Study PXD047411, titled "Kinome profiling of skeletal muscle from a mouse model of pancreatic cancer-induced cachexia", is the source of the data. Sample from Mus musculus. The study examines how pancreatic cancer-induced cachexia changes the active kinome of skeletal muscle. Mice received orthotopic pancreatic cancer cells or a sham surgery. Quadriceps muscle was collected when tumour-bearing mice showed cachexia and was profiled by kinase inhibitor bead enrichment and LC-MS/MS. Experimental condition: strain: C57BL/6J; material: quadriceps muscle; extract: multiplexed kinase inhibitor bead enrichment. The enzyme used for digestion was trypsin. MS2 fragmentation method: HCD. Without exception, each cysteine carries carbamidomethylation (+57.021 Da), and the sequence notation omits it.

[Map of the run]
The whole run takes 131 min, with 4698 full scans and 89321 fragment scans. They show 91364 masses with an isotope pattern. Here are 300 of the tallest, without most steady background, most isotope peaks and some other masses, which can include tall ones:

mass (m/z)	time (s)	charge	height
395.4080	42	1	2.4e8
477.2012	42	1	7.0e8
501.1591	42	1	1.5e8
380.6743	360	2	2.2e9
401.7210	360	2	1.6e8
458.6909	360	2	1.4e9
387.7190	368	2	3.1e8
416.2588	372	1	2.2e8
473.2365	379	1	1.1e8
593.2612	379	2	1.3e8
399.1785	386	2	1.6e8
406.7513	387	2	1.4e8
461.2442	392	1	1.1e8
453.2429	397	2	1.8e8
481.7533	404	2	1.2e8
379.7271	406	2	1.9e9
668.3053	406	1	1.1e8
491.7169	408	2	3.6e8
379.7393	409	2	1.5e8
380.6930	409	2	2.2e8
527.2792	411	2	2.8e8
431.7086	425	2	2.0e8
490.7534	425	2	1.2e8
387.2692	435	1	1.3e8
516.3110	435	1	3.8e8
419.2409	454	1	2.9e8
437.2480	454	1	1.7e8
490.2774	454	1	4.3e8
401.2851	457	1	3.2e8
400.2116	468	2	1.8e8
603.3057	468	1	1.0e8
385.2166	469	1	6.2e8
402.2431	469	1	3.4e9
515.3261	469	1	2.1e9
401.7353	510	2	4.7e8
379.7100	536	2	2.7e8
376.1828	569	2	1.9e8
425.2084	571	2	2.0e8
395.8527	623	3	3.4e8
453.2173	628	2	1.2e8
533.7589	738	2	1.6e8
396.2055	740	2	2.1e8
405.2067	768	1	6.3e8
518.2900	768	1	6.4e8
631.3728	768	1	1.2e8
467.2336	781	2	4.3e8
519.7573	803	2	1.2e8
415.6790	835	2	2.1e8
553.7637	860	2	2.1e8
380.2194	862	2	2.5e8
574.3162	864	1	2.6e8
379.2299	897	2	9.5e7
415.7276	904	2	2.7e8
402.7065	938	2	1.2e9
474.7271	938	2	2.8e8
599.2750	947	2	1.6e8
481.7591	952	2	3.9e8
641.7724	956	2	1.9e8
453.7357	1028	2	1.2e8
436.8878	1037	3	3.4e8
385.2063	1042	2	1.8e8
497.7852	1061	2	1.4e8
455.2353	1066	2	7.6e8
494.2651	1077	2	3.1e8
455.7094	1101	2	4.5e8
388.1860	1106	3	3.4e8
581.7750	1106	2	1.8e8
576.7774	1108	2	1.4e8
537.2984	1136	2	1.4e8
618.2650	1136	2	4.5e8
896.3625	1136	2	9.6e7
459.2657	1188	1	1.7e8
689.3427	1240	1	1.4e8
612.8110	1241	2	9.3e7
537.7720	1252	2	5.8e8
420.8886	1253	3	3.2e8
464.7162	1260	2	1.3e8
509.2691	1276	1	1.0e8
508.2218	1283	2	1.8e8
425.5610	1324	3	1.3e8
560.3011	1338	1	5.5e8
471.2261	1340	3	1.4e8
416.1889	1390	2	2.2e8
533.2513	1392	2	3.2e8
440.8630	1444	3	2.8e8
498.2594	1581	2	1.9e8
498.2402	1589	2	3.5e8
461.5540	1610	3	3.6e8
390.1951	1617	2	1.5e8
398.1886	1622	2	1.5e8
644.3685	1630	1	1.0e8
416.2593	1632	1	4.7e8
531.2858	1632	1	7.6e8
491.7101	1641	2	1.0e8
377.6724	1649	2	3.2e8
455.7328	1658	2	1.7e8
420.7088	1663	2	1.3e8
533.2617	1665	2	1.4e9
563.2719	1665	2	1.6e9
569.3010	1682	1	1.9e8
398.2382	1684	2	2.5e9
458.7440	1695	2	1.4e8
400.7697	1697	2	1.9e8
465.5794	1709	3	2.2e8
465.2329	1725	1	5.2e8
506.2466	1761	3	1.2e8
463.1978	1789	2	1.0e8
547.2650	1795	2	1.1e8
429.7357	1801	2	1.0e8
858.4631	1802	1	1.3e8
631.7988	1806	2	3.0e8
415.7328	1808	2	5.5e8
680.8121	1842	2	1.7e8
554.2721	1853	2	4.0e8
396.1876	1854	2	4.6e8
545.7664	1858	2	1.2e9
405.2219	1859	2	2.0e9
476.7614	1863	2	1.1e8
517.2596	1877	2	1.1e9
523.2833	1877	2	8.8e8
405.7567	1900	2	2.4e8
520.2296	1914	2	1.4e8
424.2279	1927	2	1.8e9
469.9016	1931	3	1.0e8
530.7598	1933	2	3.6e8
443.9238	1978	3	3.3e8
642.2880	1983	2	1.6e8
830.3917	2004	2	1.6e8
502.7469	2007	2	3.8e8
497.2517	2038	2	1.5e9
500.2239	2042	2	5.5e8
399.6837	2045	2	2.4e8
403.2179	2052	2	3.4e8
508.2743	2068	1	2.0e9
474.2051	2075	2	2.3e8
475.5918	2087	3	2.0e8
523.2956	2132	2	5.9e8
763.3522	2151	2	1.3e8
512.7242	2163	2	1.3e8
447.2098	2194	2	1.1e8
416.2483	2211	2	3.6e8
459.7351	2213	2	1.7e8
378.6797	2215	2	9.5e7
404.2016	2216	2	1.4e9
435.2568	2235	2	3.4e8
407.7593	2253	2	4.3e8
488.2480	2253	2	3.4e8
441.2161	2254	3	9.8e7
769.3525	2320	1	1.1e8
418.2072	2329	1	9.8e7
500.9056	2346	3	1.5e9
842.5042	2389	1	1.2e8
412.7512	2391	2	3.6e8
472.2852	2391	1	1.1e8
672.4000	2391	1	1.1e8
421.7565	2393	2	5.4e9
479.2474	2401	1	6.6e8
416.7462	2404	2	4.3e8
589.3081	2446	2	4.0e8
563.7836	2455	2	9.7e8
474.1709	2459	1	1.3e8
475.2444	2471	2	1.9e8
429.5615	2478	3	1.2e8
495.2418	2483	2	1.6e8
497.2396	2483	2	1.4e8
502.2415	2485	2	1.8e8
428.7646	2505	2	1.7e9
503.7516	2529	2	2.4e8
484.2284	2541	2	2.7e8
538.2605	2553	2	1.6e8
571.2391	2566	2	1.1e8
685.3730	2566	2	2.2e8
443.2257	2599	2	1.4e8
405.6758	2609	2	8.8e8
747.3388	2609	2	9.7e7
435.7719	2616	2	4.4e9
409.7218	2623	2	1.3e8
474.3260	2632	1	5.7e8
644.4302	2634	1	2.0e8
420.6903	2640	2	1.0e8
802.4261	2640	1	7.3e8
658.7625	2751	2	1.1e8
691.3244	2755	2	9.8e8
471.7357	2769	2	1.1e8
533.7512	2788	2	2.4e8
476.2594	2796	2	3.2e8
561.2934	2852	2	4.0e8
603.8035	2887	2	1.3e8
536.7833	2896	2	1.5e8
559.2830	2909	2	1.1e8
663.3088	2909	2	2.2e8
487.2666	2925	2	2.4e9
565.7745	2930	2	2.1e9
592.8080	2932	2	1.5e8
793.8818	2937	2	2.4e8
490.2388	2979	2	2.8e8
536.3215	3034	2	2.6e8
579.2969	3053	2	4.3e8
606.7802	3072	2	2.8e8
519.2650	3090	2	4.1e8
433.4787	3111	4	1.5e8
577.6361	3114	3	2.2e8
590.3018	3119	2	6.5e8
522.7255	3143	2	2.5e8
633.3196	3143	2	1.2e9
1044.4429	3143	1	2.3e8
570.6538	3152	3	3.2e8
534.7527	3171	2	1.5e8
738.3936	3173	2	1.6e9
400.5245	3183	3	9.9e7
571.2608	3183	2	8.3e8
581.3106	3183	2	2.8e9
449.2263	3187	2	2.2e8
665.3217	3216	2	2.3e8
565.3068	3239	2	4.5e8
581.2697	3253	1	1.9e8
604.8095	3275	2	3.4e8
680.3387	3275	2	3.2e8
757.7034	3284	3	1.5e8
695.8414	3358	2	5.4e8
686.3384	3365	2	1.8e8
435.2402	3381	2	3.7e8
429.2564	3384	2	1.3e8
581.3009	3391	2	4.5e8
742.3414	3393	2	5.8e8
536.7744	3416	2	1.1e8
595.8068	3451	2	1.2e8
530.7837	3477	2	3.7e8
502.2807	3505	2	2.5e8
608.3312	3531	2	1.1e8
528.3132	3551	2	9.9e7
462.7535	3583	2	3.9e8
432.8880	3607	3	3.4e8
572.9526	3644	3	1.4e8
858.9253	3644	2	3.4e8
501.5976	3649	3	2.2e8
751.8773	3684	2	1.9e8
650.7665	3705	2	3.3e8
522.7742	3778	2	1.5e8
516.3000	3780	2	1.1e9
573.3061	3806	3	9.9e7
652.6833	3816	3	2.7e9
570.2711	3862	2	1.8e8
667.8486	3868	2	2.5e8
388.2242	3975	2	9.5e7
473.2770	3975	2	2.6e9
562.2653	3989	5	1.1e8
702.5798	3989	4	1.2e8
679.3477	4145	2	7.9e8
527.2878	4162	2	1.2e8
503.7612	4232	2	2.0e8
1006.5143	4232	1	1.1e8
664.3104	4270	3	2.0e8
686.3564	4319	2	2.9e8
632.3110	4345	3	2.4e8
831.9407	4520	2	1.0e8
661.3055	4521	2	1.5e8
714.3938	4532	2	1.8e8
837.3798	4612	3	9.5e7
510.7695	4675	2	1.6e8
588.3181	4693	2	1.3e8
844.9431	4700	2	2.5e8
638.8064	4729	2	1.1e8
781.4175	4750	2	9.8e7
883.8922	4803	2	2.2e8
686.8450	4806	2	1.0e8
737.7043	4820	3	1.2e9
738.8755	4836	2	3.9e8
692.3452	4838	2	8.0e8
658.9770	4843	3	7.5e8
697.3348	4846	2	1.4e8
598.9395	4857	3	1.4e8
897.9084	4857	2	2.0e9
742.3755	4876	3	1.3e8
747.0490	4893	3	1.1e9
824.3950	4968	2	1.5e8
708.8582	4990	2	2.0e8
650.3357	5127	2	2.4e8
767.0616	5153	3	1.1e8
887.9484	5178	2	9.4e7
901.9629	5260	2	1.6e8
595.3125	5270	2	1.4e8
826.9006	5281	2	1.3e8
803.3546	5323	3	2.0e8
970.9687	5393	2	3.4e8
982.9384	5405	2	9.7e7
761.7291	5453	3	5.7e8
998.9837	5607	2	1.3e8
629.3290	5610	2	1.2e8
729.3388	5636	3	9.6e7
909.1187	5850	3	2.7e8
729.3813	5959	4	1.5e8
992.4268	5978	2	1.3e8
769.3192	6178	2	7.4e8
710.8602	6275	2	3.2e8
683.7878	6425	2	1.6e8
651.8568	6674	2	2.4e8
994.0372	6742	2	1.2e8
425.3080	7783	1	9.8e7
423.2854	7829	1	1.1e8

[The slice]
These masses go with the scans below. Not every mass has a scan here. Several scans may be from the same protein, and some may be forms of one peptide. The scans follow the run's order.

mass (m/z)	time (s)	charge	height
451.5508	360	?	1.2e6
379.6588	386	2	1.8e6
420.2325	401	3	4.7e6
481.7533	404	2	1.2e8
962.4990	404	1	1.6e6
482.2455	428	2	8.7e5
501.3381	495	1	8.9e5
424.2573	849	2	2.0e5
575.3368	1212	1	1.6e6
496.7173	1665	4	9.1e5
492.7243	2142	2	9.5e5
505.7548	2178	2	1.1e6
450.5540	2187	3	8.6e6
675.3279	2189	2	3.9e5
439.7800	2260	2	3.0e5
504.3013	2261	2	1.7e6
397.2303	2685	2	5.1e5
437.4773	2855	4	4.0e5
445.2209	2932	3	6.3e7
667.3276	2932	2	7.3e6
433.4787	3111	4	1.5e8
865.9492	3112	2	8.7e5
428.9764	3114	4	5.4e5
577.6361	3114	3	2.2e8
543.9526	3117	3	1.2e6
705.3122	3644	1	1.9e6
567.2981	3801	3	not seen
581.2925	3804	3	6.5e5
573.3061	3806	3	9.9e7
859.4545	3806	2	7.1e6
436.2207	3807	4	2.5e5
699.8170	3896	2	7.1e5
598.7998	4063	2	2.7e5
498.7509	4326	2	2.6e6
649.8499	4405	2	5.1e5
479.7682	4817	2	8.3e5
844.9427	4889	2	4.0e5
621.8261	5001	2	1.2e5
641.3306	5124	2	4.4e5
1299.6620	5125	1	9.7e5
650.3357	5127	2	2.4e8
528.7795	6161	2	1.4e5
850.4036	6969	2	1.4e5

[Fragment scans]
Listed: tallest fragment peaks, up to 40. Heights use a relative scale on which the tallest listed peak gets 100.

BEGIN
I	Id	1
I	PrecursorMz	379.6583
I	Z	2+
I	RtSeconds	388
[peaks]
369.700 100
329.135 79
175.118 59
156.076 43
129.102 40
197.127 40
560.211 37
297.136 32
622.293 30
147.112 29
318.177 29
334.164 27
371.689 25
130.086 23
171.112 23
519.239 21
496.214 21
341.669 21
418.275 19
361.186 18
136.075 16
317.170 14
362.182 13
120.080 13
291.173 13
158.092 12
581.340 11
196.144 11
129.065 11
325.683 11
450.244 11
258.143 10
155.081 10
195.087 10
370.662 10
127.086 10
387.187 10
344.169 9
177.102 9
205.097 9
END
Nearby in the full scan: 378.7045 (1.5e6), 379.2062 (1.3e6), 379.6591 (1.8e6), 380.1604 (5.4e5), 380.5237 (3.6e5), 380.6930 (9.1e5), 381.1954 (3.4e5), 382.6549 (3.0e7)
Best match: TPGAM[Oxidation]EH - 95%
From: Myosin-4 (Myh4, Q5SX39) (or a close relative)
Peak assignments:
156.076: y1
171.112: a2
297.136: y6-CH4SO(2+)
329.135: y6(2+)
370.662: prec-H2O(2+)
496.214: y5-CH4SO
560.211: y5

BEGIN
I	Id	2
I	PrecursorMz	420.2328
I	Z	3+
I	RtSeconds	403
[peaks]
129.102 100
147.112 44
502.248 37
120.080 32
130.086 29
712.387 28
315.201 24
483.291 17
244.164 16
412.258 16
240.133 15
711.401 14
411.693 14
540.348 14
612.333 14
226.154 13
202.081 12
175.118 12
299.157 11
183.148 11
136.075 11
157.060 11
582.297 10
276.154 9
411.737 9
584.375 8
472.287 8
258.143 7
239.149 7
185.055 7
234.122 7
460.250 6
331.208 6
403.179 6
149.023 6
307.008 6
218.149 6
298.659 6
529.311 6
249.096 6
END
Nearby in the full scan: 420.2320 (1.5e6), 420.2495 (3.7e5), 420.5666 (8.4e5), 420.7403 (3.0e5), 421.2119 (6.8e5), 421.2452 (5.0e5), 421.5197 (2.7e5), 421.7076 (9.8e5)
Best match: SNNFQKPKPAK - 99%
From: Myosin-4 (Myh4, Q5SX39) (or a close relative)
Peak assignments:
120.080: F immonium
129.102: y1-H2O
130.086: y1-NH3
147.112: y1
185.055: b2-NH3
202.081: b2
218.149: y2
315.201: y3
472.287: y8(2+)
529.311: y9(2+)
540.348: y5

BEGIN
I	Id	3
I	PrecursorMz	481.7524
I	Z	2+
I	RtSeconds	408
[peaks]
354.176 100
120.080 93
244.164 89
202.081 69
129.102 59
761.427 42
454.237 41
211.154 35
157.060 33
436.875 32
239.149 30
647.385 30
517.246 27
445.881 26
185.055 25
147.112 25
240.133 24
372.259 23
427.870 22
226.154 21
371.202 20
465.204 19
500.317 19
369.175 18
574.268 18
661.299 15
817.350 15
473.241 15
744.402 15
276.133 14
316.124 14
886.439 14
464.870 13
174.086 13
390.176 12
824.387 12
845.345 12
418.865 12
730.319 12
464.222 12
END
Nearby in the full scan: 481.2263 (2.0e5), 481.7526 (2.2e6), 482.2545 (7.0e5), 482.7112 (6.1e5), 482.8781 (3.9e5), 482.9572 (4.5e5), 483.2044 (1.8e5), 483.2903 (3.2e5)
Relative to scan 2, the neutral mass is about 296.19 Da lighter. Recurring here: that scan's b2 and y1. Shifted by that mass: scan 2's y5 to 244.164 (y2 here).
Best match: SNNFQKPK - 99%
From: Myosin-4 (Myh4, Q5SX39) (or a close relative)
Peak assignments:
120.080: F immonium
129.102: y1-H2O
147.112: y1
174.086: a2
185.055: b2-NH3
202.081: b2
226.154: y2-H2O
244.164: y2
276.133: internal-FQ
316.124: b3
372.259: y3
390.176: internal-NFQ
473.241: prec-NH3(2+)
500.317: y4
647.385: y5
744.402: y6-NH3
761.427: y6

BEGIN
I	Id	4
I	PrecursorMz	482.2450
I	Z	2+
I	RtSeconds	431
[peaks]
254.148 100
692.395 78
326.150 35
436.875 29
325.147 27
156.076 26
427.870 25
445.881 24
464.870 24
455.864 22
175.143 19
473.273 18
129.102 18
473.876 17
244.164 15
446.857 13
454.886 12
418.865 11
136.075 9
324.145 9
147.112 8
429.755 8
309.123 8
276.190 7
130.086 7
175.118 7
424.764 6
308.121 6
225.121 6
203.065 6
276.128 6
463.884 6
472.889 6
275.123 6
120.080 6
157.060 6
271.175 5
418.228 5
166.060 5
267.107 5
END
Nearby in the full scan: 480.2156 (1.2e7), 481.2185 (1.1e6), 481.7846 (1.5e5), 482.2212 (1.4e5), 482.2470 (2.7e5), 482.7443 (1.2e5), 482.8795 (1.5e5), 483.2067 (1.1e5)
Best match: SN[Deamidated]NFQKPK - 40%
From: Myosin-4 (Myh4, Q5SX39) (or a close relative), if the peptide is right
Peak assignments:
120.080: F immonium
129.102: y1-H2O
130.086: y1-NH3
147.112: y1
203.065: b2
244.164: y2

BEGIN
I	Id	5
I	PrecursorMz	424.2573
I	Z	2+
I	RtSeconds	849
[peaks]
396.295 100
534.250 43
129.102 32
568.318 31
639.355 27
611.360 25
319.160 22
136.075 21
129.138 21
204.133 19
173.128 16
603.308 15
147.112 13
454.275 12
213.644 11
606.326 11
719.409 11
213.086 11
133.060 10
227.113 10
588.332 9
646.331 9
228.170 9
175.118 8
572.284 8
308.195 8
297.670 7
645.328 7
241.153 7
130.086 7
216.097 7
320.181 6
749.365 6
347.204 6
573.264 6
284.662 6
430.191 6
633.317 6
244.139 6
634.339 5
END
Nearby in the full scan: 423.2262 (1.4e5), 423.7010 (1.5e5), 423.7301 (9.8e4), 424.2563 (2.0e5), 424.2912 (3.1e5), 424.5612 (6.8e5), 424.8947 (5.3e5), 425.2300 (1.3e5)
Best match: KLMTNLK - 75%
From: Myosin-4 (Myh4, Q5SX39) (or a close relative), if the peptide is right
Peak assignments:
129.102: y1-H2O
130.086: y1-NH3
147.112: y1
606.326: y5
719.409: y6

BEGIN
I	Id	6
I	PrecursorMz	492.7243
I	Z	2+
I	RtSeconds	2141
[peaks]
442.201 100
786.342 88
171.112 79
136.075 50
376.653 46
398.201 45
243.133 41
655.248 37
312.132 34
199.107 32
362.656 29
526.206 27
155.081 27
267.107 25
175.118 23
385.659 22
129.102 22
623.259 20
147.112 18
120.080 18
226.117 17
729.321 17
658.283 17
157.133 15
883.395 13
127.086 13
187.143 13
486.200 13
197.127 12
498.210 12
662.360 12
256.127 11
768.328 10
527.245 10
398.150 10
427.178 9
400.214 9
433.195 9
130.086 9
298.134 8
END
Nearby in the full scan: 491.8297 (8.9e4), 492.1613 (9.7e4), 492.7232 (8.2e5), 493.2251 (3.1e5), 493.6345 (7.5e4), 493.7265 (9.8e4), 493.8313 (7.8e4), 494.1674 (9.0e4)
Best match: TPGAMEHEL - 99%
From: Myosin-4 (Myh4, Q5SX39) (or a close relative)
Peak assignments:
127.086: internal-PG-CO
155.081: internal-PG
171.112: a2
199.107: b2
226.117: internal-PGA
243.133: y2-H2O
256.127: b3
267.107: internal-EH
362.656: b7(2+)
398.150: internal-MEH
398.201: y3
427.178: b8(2+)
433.195: y8-H2O(2+)
442.201: y8(2+)
486.200: internal-PGAME
527.245: y4
623.259: internal-PGAMEH
658.283: y5
729.321: y6
768.328: y7-H2O
786.342: y7
883.395: y8

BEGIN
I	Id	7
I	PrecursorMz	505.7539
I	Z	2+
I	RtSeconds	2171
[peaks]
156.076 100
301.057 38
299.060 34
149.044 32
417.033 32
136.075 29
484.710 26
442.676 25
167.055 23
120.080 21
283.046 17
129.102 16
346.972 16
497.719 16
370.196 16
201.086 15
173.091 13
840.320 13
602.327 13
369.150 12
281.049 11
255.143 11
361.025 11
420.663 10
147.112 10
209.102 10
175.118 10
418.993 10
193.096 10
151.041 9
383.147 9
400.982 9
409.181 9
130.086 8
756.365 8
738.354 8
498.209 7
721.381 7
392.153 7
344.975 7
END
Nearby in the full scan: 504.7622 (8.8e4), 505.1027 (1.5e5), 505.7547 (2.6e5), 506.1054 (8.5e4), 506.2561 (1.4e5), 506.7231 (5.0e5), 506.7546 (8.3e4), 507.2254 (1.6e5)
Best match: AEAHFSLVH - 99%
From: Myosin-4 (Myh4, Q5SX39) (or a close relative)
Peak assignments:
120.080: F immonium
156.076: y1
173.091: a2
201.086: b2
255.143: y2
370.196: y6(2+)
409.181: b4
602.327: y5
721.381: y6-H2O
738.354: b7-H2O
756.365: b7

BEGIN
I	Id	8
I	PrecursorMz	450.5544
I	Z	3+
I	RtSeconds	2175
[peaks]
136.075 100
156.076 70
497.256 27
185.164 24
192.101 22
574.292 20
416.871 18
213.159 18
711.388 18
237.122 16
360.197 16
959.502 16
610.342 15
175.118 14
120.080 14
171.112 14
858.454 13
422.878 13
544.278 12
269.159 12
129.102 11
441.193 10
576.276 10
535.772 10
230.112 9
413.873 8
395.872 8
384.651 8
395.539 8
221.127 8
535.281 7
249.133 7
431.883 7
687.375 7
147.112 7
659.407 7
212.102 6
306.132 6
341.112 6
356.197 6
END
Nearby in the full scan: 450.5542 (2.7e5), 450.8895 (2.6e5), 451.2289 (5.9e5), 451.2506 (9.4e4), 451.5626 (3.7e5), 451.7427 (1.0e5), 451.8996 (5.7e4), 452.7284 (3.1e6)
Best match: TPGAM[Oxidation]EHELVLH - 35% or TP[Oxidation]GAMEHELVLH - 20%
From: Myosin-4 (Myh4, Q5SX39) (or a close relative), if the peptide is right
Peak assignments (best match):
156.076: y1
171.112: a2
269.159: y2
416.871: y11(3+)
544.278: y10-CH4SO(2+)
576.276: y10(2+)
858.454: y7-H2O

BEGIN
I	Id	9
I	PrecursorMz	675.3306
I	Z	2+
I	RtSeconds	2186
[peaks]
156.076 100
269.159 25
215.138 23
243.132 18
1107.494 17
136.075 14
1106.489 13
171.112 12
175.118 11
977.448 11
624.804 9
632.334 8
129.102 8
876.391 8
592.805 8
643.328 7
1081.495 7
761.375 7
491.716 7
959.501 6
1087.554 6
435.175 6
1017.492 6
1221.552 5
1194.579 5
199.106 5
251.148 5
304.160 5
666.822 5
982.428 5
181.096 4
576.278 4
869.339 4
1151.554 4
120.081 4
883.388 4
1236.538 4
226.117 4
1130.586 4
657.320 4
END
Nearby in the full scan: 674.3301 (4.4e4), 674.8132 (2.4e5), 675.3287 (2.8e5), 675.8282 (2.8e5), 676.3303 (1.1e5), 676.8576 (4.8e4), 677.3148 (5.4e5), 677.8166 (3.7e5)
Relative to scan 1, the neutral mass is about 591.34 Da heavier. The peaks in common include that scan's y1. Moved by the same mass, divided by the ion's charge: that scan's y5 to 1151.554 (y10 here), y6(2+) to 624.804 (y11(2+) here).
Best match: TPGAM[Oxidation]EHELVLH - 99%
From: Myosin-4 (Myh4, Q5SX39) (or a close relative)
Peak assignments:
156.076: y1
171.112: a2
181.096: b2-H2O
199.106: b2
215.138: internal-EL-CO
226.117: internal-PGA
243.132: internal-EL
251.148: y2-H2O
269.159: y2
435.175: b8(2+)
491.716: b9(2+)
576.278: y10(2+)
592.805: y11-CH4SO(2+)
624.804: y11(2+)
643.328: prec-CH4SO(2+)
869.339: b8
982.428: b9
1017.492: b10-CH4SO
1081.495: b10
1087.554: y10-CH4SO
1130.586: b11-CH4SO
1151.554: y10
1194.579: b11

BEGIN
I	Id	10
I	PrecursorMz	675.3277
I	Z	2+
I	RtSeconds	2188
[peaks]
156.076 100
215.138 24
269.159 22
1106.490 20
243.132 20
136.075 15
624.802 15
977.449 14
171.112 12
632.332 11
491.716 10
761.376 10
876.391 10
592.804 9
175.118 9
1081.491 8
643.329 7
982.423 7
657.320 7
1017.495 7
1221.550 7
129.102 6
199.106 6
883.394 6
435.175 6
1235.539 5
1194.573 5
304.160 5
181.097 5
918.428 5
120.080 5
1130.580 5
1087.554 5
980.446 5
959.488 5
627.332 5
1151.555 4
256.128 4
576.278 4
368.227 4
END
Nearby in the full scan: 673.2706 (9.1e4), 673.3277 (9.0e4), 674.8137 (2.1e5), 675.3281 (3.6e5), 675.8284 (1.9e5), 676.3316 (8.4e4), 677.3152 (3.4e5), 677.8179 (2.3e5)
Same precursor as scan 9 and at about the same time. Shared peaks include that scan's b9(2+), b10, b11, y1, y2, y10, y10(2+) and y11(2+).
Best match: TPGAM[Oxidation]EHELVLH - 99%
From: Myosin-4 (Myh4, Q5SX39) (or a close relative)
Peak assignments:
156.076: y1
171.112: a2
181.097: b2-H2O
199.106: b2
215.138: internal-EL-CO
243.132: internal-EL
256.128: b3
269.159: y2
368.227: y3
435.175: b8(2+)
491.716: b9(2+)
576.278: y10(2+)
592.804: y11-CH4SO(2+)
624.802: y11(2+)
643.329: prec-CH4SO(2+)
918.428: b9-CH4SO
959.488: y8-CH4SO
982.423: b9
1017.495: b10-CH4SO
1081.491: b10
1087.554: y10-CH4SO
1130.580: b11-CH4SO
1151.555: y10
1194.573: b11

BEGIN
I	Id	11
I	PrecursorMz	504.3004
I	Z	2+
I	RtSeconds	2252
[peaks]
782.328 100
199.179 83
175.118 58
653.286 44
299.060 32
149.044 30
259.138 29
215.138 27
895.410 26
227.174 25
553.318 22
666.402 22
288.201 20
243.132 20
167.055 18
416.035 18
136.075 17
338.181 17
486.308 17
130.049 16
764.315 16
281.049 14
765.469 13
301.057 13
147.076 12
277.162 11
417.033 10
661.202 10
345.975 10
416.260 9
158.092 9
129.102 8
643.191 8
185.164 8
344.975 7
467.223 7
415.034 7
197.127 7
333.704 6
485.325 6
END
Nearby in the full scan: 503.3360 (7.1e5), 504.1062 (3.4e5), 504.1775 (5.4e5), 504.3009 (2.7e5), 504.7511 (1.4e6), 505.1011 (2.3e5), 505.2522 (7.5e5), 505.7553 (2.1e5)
Best match: ELVLHQLR - 99%
From: Myosin-4 (Myh4, Q5SX39) (or a close relative)
Peak assignments:
158.092: y1-NH3
175.118: y1
215.138: a2
243.132: b2
277.162: y4(2+)
288.201: y2
333.704: y5(2+)
416.260: y3
553.318: y4
666.402: y5
765.469: y6

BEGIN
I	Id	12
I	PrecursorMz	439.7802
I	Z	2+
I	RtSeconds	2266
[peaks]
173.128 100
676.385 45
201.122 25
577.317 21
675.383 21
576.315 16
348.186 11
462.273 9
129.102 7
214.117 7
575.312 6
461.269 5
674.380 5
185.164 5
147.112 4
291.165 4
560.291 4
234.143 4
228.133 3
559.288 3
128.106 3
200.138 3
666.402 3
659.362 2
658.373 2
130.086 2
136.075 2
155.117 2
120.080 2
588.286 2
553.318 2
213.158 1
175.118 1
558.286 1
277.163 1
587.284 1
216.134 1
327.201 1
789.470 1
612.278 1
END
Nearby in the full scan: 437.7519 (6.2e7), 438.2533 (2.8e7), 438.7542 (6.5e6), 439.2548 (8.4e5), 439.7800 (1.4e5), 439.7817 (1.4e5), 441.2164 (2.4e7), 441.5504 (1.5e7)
Best match: unidentified

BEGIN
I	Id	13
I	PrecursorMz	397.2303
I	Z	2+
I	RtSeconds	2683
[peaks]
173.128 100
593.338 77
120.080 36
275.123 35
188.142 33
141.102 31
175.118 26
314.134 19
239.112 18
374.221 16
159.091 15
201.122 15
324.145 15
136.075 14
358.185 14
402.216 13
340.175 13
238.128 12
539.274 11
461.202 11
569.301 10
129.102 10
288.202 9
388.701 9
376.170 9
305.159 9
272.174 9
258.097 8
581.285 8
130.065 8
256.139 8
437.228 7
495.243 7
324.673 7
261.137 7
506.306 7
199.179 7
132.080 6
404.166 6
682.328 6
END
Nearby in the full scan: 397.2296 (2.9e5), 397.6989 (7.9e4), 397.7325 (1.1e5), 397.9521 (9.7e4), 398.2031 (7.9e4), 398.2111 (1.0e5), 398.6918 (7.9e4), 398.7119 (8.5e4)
Best match: TVSALFR - 80%
From: Myosin-4 (Myh4, Q5SX39) (or a close relative), if the peptide is right
Peak assignments:
120.080: F immonium
173.128: a2
175.118: y1
201.122: b2
305.159: y2-NH3
506.306: y4
593.338: y5

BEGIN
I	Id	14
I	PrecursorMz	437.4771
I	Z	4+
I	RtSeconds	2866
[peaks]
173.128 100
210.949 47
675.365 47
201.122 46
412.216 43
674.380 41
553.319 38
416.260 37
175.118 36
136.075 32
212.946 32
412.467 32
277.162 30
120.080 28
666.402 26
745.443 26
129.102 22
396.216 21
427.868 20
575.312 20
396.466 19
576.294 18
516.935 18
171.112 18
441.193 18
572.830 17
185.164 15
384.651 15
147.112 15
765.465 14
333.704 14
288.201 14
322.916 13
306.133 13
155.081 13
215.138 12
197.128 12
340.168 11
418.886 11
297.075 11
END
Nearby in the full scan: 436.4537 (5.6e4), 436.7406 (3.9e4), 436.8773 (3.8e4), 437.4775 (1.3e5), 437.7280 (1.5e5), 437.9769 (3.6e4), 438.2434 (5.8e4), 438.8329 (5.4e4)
Compared with scan 10, this peptide measures about 397.24 Da heavier. Moved by the same mass: that scan's y1 to 553.319 (y4 here), y2 to 666.402 (y5 here), y3 to 765.465 (y6 here).
Best match: TPGAM[Oxidation]EHELVLHQLR - 98%
From: Myosin-4 (Myh4, Q5SX39) (or a close relative)
Peak assignments:
171.112: a2
175.118: y1
277.162: y4(2+)
288.201: y2
333.704: y5(2+)
412.216: y14(4+)
412.467: y14(4+) M+1
416.260: y3
516.935: y13(3+)
553.319: y4
572.830: y9(2+)
666.402: y5
765.465: y6

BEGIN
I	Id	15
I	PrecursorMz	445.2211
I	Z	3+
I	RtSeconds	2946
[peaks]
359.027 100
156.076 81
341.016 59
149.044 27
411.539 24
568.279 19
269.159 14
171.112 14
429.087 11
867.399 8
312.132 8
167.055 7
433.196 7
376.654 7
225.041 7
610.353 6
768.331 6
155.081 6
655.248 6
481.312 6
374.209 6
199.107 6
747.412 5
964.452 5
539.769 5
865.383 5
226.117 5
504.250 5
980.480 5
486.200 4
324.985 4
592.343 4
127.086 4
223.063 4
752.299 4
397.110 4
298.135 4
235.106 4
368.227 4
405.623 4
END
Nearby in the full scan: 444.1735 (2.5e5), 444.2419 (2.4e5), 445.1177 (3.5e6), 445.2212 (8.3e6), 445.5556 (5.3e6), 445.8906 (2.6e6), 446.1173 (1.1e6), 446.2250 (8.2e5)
Against scan 10, the neutral mass is about 16.00 Da lighter. Recurring here: scan 10's b2, y1, y2 and y3. Moved by the same mass, divided by the ion's charge: that scan's y10(2+) to 568.279.
Best match: TPGAMEHELVLH - 99%
From: Myosin-4 (Myh4, Q5SX39) (or a close relative)
Peak assignments:
156.076: y1
171.112: a2
199.107: b2
226.117: internal-PGA
269.159: y2
368.227: y3
374.209: y6(2+)
411.539: y11(3+)
481.312: y4
486.200: internal-PGAME
504.250: y8(2+)
539.769: y9(2+)
568.279: y10(2+)
592.343: y5-H2O
610.353: y5
747.412: y6

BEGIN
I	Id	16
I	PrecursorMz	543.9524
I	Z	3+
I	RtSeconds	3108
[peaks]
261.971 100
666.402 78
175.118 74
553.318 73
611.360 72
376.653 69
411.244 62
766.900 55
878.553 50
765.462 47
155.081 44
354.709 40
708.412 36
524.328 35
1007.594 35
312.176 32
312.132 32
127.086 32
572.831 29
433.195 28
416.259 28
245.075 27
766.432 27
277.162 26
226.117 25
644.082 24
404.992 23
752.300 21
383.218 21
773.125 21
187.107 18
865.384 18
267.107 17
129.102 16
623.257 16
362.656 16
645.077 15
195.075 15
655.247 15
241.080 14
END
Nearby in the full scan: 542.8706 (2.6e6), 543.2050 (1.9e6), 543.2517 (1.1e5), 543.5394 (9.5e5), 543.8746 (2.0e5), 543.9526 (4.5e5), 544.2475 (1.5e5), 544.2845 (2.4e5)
Against scan 11, the neutral mass is about 622.25 Da heavier. Recurring here: that scan's y1, y3, y4, y4(2+), y5 and y6. Moved by the same mass: scan 11's b2 to 865.384 (b8 here).
Best match: PGAMEHELVLHQLR - 99%
From: Myosin-4 (Myh4, Q5SX39) (or a close relative)
Peak assignments:
127.086: a2
155.081: b2
175.118: y1
226.117: b3
267.107: internal-EH
277.162: y4(2+)
312.132: b6(2+)
376.653: b7(2+)
416.259: y3
433.195: b8(2+)
553.318: y4
572.831: y9(2+)
623.257: b6
666.402: y5
752.300: b7
765.462: y6
766.900: y13(2+)
865.384: b8
878.553: y7
1007.594: y8

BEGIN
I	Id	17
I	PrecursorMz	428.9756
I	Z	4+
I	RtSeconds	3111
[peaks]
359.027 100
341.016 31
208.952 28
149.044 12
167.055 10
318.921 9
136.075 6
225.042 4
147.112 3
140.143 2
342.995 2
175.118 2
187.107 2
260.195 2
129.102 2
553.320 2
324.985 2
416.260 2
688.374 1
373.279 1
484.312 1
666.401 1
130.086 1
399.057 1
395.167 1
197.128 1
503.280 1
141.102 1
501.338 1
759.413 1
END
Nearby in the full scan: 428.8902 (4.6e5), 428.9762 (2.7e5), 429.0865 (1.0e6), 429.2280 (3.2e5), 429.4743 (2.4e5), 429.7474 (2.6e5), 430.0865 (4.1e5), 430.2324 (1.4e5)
Best match: T[Dehydrated]PGAMEHELVLHQLR - 15% or TPGAME[Dehydrated]HELVLHQLR - 10% or TPGAMEHE[Dehydrated]LVLHQLR - 10%
From: Myosin-4 (Myh4, Q5SX39) (or a close relative), if the peptide is right
Peak assignments (best match):
175.118: y1
416.260: y3
553.320: y4
666.401: y5

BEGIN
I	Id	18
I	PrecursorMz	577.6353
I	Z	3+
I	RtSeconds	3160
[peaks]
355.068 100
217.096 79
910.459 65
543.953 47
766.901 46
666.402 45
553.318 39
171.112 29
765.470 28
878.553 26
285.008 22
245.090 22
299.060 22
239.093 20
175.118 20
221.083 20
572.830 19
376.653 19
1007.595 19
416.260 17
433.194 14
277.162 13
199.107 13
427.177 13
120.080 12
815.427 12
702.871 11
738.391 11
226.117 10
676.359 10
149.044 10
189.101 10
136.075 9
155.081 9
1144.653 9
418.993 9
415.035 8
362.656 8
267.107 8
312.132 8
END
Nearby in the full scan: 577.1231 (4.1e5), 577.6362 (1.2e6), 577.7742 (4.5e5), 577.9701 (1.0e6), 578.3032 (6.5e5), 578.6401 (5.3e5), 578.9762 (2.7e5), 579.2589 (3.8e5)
Relative to scan 14, the neutral mass is about 16.00 Da lighter. Recurring here: that scan's y1, y3, y4, y4(2+), y5, y6 and y9(2+).
Best match: TPGAMEHELVLHQLR - 99%
From: Myosin-4 (Myh4, Q5SX39) (or a close relative)
Peak assignments:
155.081: internal-PG
171.112: a2
175.118: y1
199.107: b2
226.117: internal-PGA
267.107: internal-EH
277.162: y4(2+)
362.656: b7(2+)
416.260: y3
427.177: b8(2+)
543.953: y14(3+)
553.318: y4
572.830: y9(2+)
666.402: y5
702.871: y11(2+)
738.391: y12(2+)
765.470: y6
766.901: y13(2+)
815.427: y14(2+)
878.553: y7
1007.595: y8
1144.653: y9

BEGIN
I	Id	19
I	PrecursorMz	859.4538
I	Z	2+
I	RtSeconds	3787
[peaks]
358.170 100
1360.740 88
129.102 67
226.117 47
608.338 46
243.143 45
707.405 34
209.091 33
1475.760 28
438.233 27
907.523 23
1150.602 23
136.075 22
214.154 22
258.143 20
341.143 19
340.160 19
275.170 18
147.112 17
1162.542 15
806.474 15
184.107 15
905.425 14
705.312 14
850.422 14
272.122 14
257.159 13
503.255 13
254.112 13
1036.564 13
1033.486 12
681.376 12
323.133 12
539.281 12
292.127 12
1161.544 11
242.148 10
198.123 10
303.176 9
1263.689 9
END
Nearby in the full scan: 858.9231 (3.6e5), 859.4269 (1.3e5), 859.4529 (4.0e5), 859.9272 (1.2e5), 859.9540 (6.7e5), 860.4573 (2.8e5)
Best match: NKDPLNETVVGLYQK - 99%
From: Myosin-4 (Myh4, Q5SX39) (or a close relative)
Peak assignments:
129.102: y1-H2O
136.075: Y immonium
147.112: y1
226.117: b2-NH3
243.143: b2
257.159: y2-H2O
258.143: y2-NH3
275.170: y2
292.127: internal-YQ
340.160: b3-H2O
341.143: b3-NH3
358.170: b3
438.233: y3
608.338: y5
707.405: y6
806.474: y7
907.523: y8
1036.564: y9
1150.602: y10
1263.689: y11
1360.740: y12
1475.760: y13
Another precursor seems to contribute: QISNLQQSISDAEQR [z=2] - b2 242.148, y2 303.176, y4 503.255, y6 705.312, y8 905.425, y9 1033.486, y10 1161.544

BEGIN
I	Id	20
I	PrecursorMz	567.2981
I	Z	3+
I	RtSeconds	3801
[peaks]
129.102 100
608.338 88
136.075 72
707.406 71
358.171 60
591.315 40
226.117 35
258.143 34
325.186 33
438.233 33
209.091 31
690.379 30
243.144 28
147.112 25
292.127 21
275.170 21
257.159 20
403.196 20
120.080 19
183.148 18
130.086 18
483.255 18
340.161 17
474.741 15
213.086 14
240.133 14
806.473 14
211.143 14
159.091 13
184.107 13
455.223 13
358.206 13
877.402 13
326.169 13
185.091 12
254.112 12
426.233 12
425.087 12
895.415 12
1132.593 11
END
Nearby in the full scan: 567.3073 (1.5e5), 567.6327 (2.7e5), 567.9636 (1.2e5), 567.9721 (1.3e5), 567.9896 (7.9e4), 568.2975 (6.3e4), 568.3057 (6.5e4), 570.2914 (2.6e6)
Against scan 19, the neutral mass is about 18.02 Da lighter. The peaks in common include that scan's b2, b3, y1, y2, y3, y5, y6 and y7. Shifted by that mass: that scan's y10 to 1132.593.
Best match: NKDPLNET[Dehydrated]VVGLYQK - 50% or NKDPLNE[Dehydrated]TVVGLYQK - 35%
From: Myosin-4 (Myh4, Q5SX39) (or a close relative)
Peak assignments (best match):
129.102: y1-H2O
130.086: y1-NH3
136.075: Y immonium
147.112: y1
183.148: internal-PL-CO
185.091: internal-DP-CO
211.143: internal-PL
213.086: internal-DP
226.117: b2-NH3
243.144: b2
257.159: y2-H2O
258.143: y2-NH3
275.170: y2
292.127: internal-YQ
325.186: internal-PLN
326.169: internal-DPL
340.161: b3-H2O
358.171: b3
438.233: y3
455.223: b4
591.315: y5-NH3
608.338: y5
690.379: y6-NH3
707.406: y6
806.473: y7
877.402: b8-NH3
1132.593: y10

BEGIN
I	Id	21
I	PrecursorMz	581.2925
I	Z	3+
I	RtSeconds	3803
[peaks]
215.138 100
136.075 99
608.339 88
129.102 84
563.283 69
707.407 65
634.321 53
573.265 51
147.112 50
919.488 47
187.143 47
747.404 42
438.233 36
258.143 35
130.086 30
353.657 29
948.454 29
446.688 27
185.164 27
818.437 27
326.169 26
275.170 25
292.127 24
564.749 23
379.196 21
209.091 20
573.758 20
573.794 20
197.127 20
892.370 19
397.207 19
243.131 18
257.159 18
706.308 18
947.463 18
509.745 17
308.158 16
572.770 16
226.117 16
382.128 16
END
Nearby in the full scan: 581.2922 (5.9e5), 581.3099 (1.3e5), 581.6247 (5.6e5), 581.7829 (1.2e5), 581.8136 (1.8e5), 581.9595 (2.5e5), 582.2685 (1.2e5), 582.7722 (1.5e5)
Relative to scan 19, this peptide measures about 23.96 Da heavier. Shared peaks include scan 19's y1, y2, y3, y5 and y6. Moved by the same mass: that scan's b3 to 382.128.
Best match: NKDPLNETVVGLYQK plus an aluminium ion in place of three protons (+23.958 Da), site not determined - 90%
From: Myosin-4 (Myh4, Q5SX39) (or a close relative)
Peak assignments:
129.102: y1-H2O
130.086: y1-NH3
136.075: Y immonium
147.112: y1
226.117: b2-NH3
257.159: y2-H2O
258.143: y2-NH3
275.170: y2
353.657: b6(2+)
382.128: b3
438.233: y3
608.339: y5
706.308: b6
707.407: y6

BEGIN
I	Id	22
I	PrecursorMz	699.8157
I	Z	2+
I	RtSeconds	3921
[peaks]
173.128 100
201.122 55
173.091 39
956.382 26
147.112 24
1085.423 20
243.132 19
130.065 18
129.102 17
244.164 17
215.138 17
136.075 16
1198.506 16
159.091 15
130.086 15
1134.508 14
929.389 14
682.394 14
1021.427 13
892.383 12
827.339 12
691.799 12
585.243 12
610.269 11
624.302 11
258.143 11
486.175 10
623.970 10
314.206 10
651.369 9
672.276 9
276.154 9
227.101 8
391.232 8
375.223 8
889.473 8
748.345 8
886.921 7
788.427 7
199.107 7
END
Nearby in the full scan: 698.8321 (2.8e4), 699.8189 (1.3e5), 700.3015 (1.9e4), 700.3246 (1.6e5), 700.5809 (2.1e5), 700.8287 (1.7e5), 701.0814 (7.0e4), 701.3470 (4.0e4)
Best match: SILEEECM[Oxidation]FPK - 99%
From: Myosin-4 (Myh4, Q5SX39) (or a close relative)
Peak assignments:
129.102: y1-H2O
130.086: y1-NH3
147.112: y1
173.128: a2
201.122: b2
215.138: internal-LE-CO
243.132: internal-LE
244.164: y2
314.206: b3
391.232: y3
827.339: y6
892.383: y7-CH4SO
956.382: y7
1021.427: y8-CH4SO
1085.423: y8
1134.508: y9-CH4SO
1198.506: y9

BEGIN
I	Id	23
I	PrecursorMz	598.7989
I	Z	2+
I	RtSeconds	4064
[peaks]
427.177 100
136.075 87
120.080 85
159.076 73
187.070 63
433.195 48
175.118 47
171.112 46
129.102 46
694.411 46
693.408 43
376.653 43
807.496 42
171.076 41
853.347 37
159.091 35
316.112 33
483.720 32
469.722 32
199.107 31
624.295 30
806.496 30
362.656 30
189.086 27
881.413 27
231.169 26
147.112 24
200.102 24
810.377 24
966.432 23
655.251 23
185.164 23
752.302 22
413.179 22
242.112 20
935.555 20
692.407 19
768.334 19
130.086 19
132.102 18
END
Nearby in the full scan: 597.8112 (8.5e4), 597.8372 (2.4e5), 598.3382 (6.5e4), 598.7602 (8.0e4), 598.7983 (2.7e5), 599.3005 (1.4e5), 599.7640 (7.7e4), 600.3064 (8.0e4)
Relative to scan 15, the neutral mass is about 137.06 Da lighter. The peaks in common include that scan's b2. Moved by the same mass: scan 15's y2 to 132.102 (y1 here), y3 to 231.169 (y2 here).
Best match: TPGAMEHELVL - 98%
From: Myosin-4 (Myh4, Q5SX39) (or a close relative)
Peak assignments:
132.102: y1
171.112: a2
199.107: b2
231.169: y2
362.656: b7(2+)
427.177: b8(2+)
483.720: b9(2+)
853.347: b8
966.432: b9

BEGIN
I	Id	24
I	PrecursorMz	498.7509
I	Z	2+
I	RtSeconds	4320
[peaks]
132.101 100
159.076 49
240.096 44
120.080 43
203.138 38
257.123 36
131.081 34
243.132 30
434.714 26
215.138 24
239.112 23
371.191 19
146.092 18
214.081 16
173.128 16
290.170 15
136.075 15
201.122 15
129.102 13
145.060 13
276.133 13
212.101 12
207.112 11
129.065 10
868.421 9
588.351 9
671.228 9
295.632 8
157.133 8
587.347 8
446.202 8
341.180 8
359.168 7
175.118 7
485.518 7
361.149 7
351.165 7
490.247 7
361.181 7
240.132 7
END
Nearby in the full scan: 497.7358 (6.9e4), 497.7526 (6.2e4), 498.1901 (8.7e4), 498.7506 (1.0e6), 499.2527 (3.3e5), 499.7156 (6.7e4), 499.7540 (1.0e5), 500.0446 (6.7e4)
Best match: GSSFQTVSAL - 65%
From: Myosin-4 (Myh4, Q5SX39) (or a close relative), if the peptide is right
Peak assignments:
120.080: F immonium
132.101: y1
145.060: b2
203.138: y2
214.081: b3-H2O
290.170: y3
361.149: b4-H2O
490.247: prec-NH3(2+)

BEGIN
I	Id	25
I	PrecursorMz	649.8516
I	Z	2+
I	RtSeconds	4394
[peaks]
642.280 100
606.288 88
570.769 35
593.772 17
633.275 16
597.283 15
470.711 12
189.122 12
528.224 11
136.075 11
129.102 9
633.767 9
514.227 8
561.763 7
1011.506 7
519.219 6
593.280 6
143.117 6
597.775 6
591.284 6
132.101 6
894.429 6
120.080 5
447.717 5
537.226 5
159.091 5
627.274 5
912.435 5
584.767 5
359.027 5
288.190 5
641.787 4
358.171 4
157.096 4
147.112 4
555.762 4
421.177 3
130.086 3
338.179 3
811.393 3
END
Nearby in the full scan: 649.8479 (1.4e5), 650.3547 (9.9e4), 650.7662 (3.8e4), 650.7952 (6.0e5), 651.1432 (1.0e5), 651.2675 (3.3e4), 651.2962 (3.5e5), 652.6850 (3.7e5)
Best match: NKDPLNETVVGL - 90%
From: Myosin-4 (Myh4, Q5SX39) (or a close relative)
Peak assignments:
132.101: y1
189.122: y2
288.190: y3
358.171: b3
447.717: b8-H2O(2+)
811.393: b7
894.429: b8-H2O
912.435: b8
1011.506: b9

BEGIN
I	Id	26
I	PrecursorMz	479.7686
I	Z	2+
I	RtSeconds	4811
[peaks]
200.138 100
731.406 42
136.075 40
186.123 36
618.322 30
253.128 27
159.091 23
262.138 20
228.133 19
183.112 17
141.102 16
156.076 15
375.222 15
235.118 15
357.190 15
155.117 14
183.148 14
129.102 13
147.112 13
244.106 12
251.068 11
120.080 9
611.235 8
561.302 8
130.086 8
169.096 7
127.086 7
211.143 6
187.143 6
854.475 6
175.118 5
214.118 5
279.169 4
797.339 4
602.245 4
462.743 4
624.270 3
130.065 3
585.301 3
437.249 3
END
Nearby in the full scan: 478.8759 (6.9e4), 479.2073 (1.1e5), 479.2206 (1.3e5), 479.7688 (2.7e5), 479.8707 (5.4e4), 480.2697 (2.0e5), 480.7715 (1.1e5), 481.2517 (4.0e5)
Best match: NIIGWLDK - 99%
From: Myosin-4 (Myh4, Q5SX39)
Peak assignments:
129.102: y1-H2O
130.086: y1-NH3
147.112: y1
159.091: W immonium
200.138: a2
228.133: b2
244.106: internal-GW
262.138: y2
357.190: internal-IGW
375.222: y3
561.302: y4
618.322: y5
731.406: y6

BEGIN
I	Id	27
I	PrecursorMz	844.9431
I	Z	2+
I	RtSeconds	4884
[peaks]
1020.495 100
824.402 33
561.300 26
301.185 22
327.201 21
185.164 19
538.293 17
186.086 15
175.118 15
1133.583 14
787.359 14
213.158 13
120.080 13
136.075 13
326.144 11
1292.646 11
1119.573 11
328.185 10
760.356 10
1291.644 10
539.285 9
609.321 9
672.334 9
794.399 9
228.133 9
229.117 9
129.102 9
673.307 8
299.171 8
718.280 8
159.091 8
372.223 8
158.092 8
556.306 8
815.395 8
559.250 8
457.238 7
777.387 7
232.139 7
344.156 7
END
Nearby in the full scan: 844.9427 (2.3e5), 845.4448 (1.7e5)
Best match: VLNASAIPEGQFIDSK - 90%
From: Myosin-4 (Myh4, Q5SX39) (or a close relative)
Peak assignments:
120.080: F immonium
129.102: y1-H2O
158.092: internal-NA-CO
185.164: a2
186.086: internal-NA
213.158: b2
228.133: internal-LN
229.117: internal-ID
299.171: internal-LNA
327.201: b3
344.156: internal-NASA
538.293: b6-H2O
539.285: b6-NH3
556.306: b6
559.250: internal-PEGQF
609.321: y5
672.334: internal-PEGQFI
794.399: y7
1020.495: y9
1133.583: y10
1291.644: y12
1292.646: y12 M+1

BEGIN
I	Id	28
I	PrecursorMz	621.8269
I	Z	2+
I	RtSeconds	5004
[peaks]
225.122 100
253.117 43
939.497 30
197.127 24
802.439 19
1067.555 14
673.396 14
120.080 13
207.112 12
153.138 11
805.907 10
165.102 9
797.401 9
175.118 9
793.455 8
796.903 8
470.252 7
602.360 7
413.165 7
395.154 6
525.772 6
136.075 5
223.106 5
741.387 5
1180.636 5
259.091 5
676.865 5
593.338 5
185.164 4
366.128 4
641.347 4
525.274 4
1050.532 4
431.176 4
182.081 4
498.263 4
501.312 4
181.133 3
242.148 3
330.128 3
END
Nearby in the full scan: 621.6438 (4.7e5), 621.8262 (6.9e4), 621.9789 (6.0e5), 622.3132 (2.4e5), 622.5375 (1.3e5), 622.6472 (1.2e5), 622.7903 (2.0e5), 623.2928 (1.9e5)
Best match: SSFQTVSALFR - 45%
From: Myosin-4 (Myh4, Q5SX39) (or a close relative), if the peptide is right
Peak assignments:
120.080: F immonium
175.118: y1
593.338: y5
793.455: y7
1050.532: b10-H2O

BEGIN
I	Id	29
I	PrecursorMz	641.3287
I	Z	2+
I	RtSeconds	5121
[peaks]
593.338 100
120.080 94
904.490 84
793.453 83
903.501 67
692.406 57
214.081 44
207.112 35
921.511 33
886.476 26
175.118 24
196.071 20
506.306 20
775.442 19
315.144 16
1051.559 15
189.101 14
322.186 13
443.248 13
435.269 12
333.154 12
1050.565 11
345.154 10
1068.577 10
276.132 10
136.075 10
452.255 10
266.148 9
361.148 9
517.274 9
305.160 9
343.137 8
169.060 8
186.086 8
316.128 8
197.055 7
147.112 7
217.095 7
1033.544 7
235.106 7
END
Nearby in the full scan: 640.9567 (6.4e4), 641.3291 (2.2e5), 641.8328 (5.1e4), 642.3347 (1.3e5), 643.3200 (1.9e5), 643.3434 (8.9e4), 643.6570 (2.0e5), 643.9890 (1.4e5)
Best match: GSS[Dehydrated]FQTVSALFR - 45% or GS[Dehydrated]SFQTVSALFR - 45%
From: Myosin-4 (Myh4, Q5SX39) (or a close relative)
Peak assignments (best match):
120.080: F immonium
175.118: y1
186.086: a3
189.101: internal-S[Dehydrated]F-CO
196.071: b3-H2O
214.081: b3
217.095: internal-S[Dehydrated]F
276.132: internal-FQ
305.160: y2-NH3
322.186: y2
333.154: a4
343.137: b4-H2O
345.154: internal-S[Dehydrated]FQ
361.148: b4
435.269: y3
452.255: y8-H2O(2+)
506.306: y4
593.338: y5
692.406: y6
775.442: y7-H2O
793.453: y7
903.501: y8-H2O
904.490: y8-NH3
921.511: y8
1050.565: y9-H2O
1051.559: y9-NH3
1068.577: y9

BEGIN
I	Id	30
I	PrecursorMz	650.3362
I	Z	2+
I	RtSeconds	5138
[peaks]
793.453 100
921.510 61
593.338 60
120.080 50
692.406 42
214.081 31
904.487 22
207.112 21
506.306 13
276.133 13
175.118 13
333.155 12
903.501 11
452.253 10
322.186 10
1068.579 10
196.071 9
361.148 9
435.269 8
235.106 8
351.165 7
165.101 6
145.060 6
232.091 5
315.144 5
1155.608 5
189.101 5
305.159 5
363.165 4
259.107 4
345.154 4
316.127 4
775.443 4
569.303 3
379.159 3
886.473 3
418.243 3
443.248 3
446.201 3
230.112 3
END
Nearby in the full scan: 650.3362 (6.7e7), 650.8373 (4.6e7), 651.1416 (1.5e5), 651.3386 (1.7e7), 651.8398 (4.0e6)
Best match: GSSFQTVSALFR - 99%
From: Myosin-4 (Myh4, Q5SX39) (or a close relative)
Peak assignments:
120.080: F immonium
145.060: b2
175.118: y1
207.112: internal-SF-CO
214.081: b3-H2O
230.112: internal-QT
232.091: b3
235.106: internal-SF
276.133: internal-FQ
305.159: y2-NH3
322.186: y2
345.154: internal-SFQ-H2O
351.165: a4
361.148: b4-H2O
363.165: internal-SFQ
379.159: b4
418.243: y3-NH3
435.269: y3
452.253: y8-H2O(2+)
506.306: y4
569.303: y10-H2O(2+)
593.338: y5
692.406: y6
775.443: y7-H2O
793.453: y7
903.501: y8-H2O
904.487: y8-NH3
921.510: y8
1068.579: y9
1155.608: y10

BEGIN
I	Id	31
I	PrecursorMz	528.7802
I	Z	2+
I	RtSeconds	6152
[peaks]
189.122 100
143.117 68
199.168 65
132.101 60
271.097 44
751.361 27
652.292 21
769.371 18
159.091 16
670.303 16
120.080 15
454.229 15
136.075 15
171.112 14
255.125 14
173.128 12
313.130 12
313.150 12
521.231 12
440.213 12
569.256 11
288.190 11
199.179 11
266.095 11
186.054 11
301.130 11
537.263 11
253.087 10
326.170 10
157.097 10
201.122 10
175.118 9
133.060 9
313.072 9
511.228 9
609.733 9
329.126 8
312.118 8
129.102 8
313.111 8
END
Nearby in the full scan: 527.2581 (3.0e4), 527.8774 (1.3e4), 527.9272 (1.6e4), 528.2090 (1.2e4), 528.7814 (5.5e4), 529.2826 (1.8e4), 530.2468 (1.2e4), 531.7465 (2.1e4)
Compared with scan 25, this peptide measures about 242.14 Da lighter. Recurring here: scan 25's y1, y2 and y3. Moved by the same mass: scan 25's b7 to 569.256 (b5 here), b8 to 670.303 (b6 here), b9 to 769.371 (b7 here).
Best match: DPLNETVVGL - 99%
From: Myosin-4 (Myh4, Q5SX39) (or a close relative)
Peak assignments:
132.101: y1
171.112: y2-H2O
189.122: y2
288.190: y3
326.170: b3
440.213: b4
454.229: internal-PLNE
569.256: b5
652.292: b6-H2O
670.303: b6
751.361: b7-H2O
769.371: b7

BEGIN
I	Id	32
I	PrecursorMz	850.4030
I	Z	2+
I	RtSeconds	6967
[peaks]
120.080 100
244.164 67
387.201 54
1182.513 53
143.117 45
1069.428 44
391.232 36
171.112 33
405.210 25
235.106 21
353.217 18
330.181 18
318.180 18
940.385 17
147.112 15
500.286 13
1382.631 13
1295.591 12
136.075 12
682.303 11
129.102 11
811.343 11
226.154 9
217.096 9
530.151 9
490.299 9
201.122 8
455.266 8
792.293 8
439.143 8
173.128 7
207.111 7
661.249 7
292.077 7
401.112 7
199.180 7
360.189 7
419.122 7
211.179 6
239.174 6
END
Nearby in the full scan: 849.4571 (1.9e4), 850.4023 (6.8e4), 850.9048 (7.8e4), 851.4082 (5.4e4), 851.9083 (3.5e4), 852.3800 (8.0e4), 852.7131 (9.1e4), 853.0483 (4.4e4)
Relative to scan 22, the neutral mass is about 301.17 Da heavier. Shared peaks include that scan's y1, y2 and y3.
Best match: GIFSILEEECMFPK - 99%
From: Myosin-4 (Myh4, Q5SX39) (or a close relative)
Peak assignments:
120.080: F immonium
129.102: y1-H2O
143.117: a2
147.112: y1
171.112: b2
173.128: internal-SI-CO
201.122: internal-SI
207.111: internal-FS-CO
217.096: internal-FS-H2O
226.154: y2-H2O
235.106: internal-FS
244.164: y2
292.077: internal-CM
318.180: b3
387.201: b4-H2O
391.232: y3
401.112: internal-EEC-H2O
405.210: b4
419.122: internal-EEC
439.143: internal-CMF
500.286: b5-H2O
682.303: y5
811.343: y6
940.385: y7
1069.428: y8
1182.513: y9
1295.591: y10
1382.631: y11

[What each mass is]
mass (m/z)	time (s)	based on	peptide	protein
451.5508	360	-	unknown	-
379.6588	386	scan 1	TPGAM[Oxidation]EH	Myh4 (or a close relative)
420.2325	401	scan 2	SNNFQKPKPAK	Myh4 (or a close relative)
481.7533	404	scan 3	SNNFQKPK	Myh4 (or a close relative)
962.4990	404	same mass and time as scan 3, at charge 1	SNNFQKPK	Myh4 (or a close relative)
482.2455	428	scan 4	SN[Deamidated]NFQKPK (only a guess)	Myh4 (or a close relative), if the peptide is right
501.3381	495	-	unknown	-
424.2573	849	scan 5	KLMTNLK (uncertain)	Myh4 (or a close relative), if the peptide is right
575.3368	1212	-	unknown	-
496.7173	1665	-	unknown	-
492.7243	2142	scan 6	TPGAMEHEL	Myh4 (or a close relative)
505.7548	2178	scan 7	AEAHFSLVH	Myh4 (or a close relative)
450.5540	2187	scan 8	TPGAM[Oxidation]EHELVLH (only a guess)	Myh4 (or a close relative), if the peptide is right
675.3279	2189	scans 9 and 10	TPGAM[Oxidation]EHELVLH	Myh4 (or a close relative)
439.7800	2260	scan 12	unknown	-
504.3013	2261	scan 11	ELVLHQLR	Myh4 (or a close relative)
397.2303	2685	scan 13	TVSALFR (uncertain)	Myh4 (or a close relative), if the peptide is right
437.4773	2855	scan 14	TPGAM[Oxidation]EHELVLHQLR	Myh4 (or a close relative)
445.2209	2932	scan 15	TPGAMEHELVLH	Myh4 (or a close relative)
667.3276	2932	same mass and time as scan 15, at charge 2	TPGAMEHELVLH	Myh4 (or a close relative)
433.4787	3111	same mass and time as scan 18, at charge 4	TPGAMEHELVLHQLR	Myh4 (or a close relative)
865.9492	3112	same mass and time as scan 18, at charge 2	TPGAMEHELVLHQLR	Myh4 (or a close relative)
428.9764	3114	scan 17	T[Dehydrated]PGAMEHELVLHQLR (only a guess)	Myh4 (or a close relative), if the peptide is right
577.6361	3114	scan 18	TPGAMEHELVLHQLR	Myh4 (or a close relative)
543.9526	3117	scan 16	PGAMEHELVLHQLR	Myh4 (or a close relative)
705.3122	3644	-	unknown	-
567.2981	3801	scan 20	NKDPLNET[Dehydrated]VVGLYQK (site uncertain)	Myh4 (or a close relative)
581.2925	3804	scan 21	NKDPLNETVVGLYQK + an aluminium ion in place of three protons (+23.958 Da) (site open)	Myh4 (or a close relative)
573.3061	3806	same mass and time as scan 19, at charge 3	NKDPLNETVVGLYQK	Myh4 (or a close relative)
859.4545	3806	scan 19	NKDPLNETVVGLYQK	Myh4 (or a close relative)
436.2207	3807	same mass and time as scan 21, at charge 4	NKDPLNETVVGLYQK and an aluminium ion in place of three protons (+23.958 Da), position not fixed by the fragments	Myh4 (or a close relative)
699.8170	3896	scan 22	SILEEECM[Oxidation]FPK	Myh4 (or a close relative)
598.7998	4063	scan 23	TPGAMEHELVL	Myh4 (or a close relative)
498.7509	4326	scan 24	GSSFQTVSAL (uncertain)	Myh4 (or a close relative), if the peptide is right
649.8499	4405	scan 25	NKDPLNETVVGL	Myh4 (or a close relative)
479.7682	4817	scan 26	NIIGWLDK	Myh4
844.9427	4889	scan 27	VLNASAIPEGQFIDSK	Myh4 (or a close relative)
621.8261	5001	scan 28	SSFQTVSALFR (only a guess)	Myh4 (or a close relative), if the peptide is right
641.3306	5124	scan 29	GSS[Dehydrated]FQTVSALFR (site uncertain)	Myh4 (or a close relative)
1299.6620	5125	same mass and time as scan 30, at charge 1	GSSFQTVSALFR	Myh4 (or a close relative)
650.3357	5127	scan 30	GSSFQTVSALFR	Myh4 (or a close relative)
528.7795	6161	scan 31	DPLNETVVGL	Myh4 (or a close relative)
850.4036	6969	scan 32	GIFSILEEECMFPK	Myh4 (or a close relative)

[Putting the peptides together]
- Scans 1, 2, 3, 6, 7, 9, 10, 11, 14, 15, 16, 18, 19, 20, 21, 22, 23, 25, 26, 27, 29, 30, 31 and 32: 18 peptides of Myosin-4 (Myh4, Q5SX39). These scans cover residues 532-545, 563-573, 576-584, 592-614, 645-656, 684-698 and 728-743 of its 1939 residues. 17 of the peptides could also come from a close relative. Scans 4, 5, 8, 13, 17, 24 and 28 may belong here too.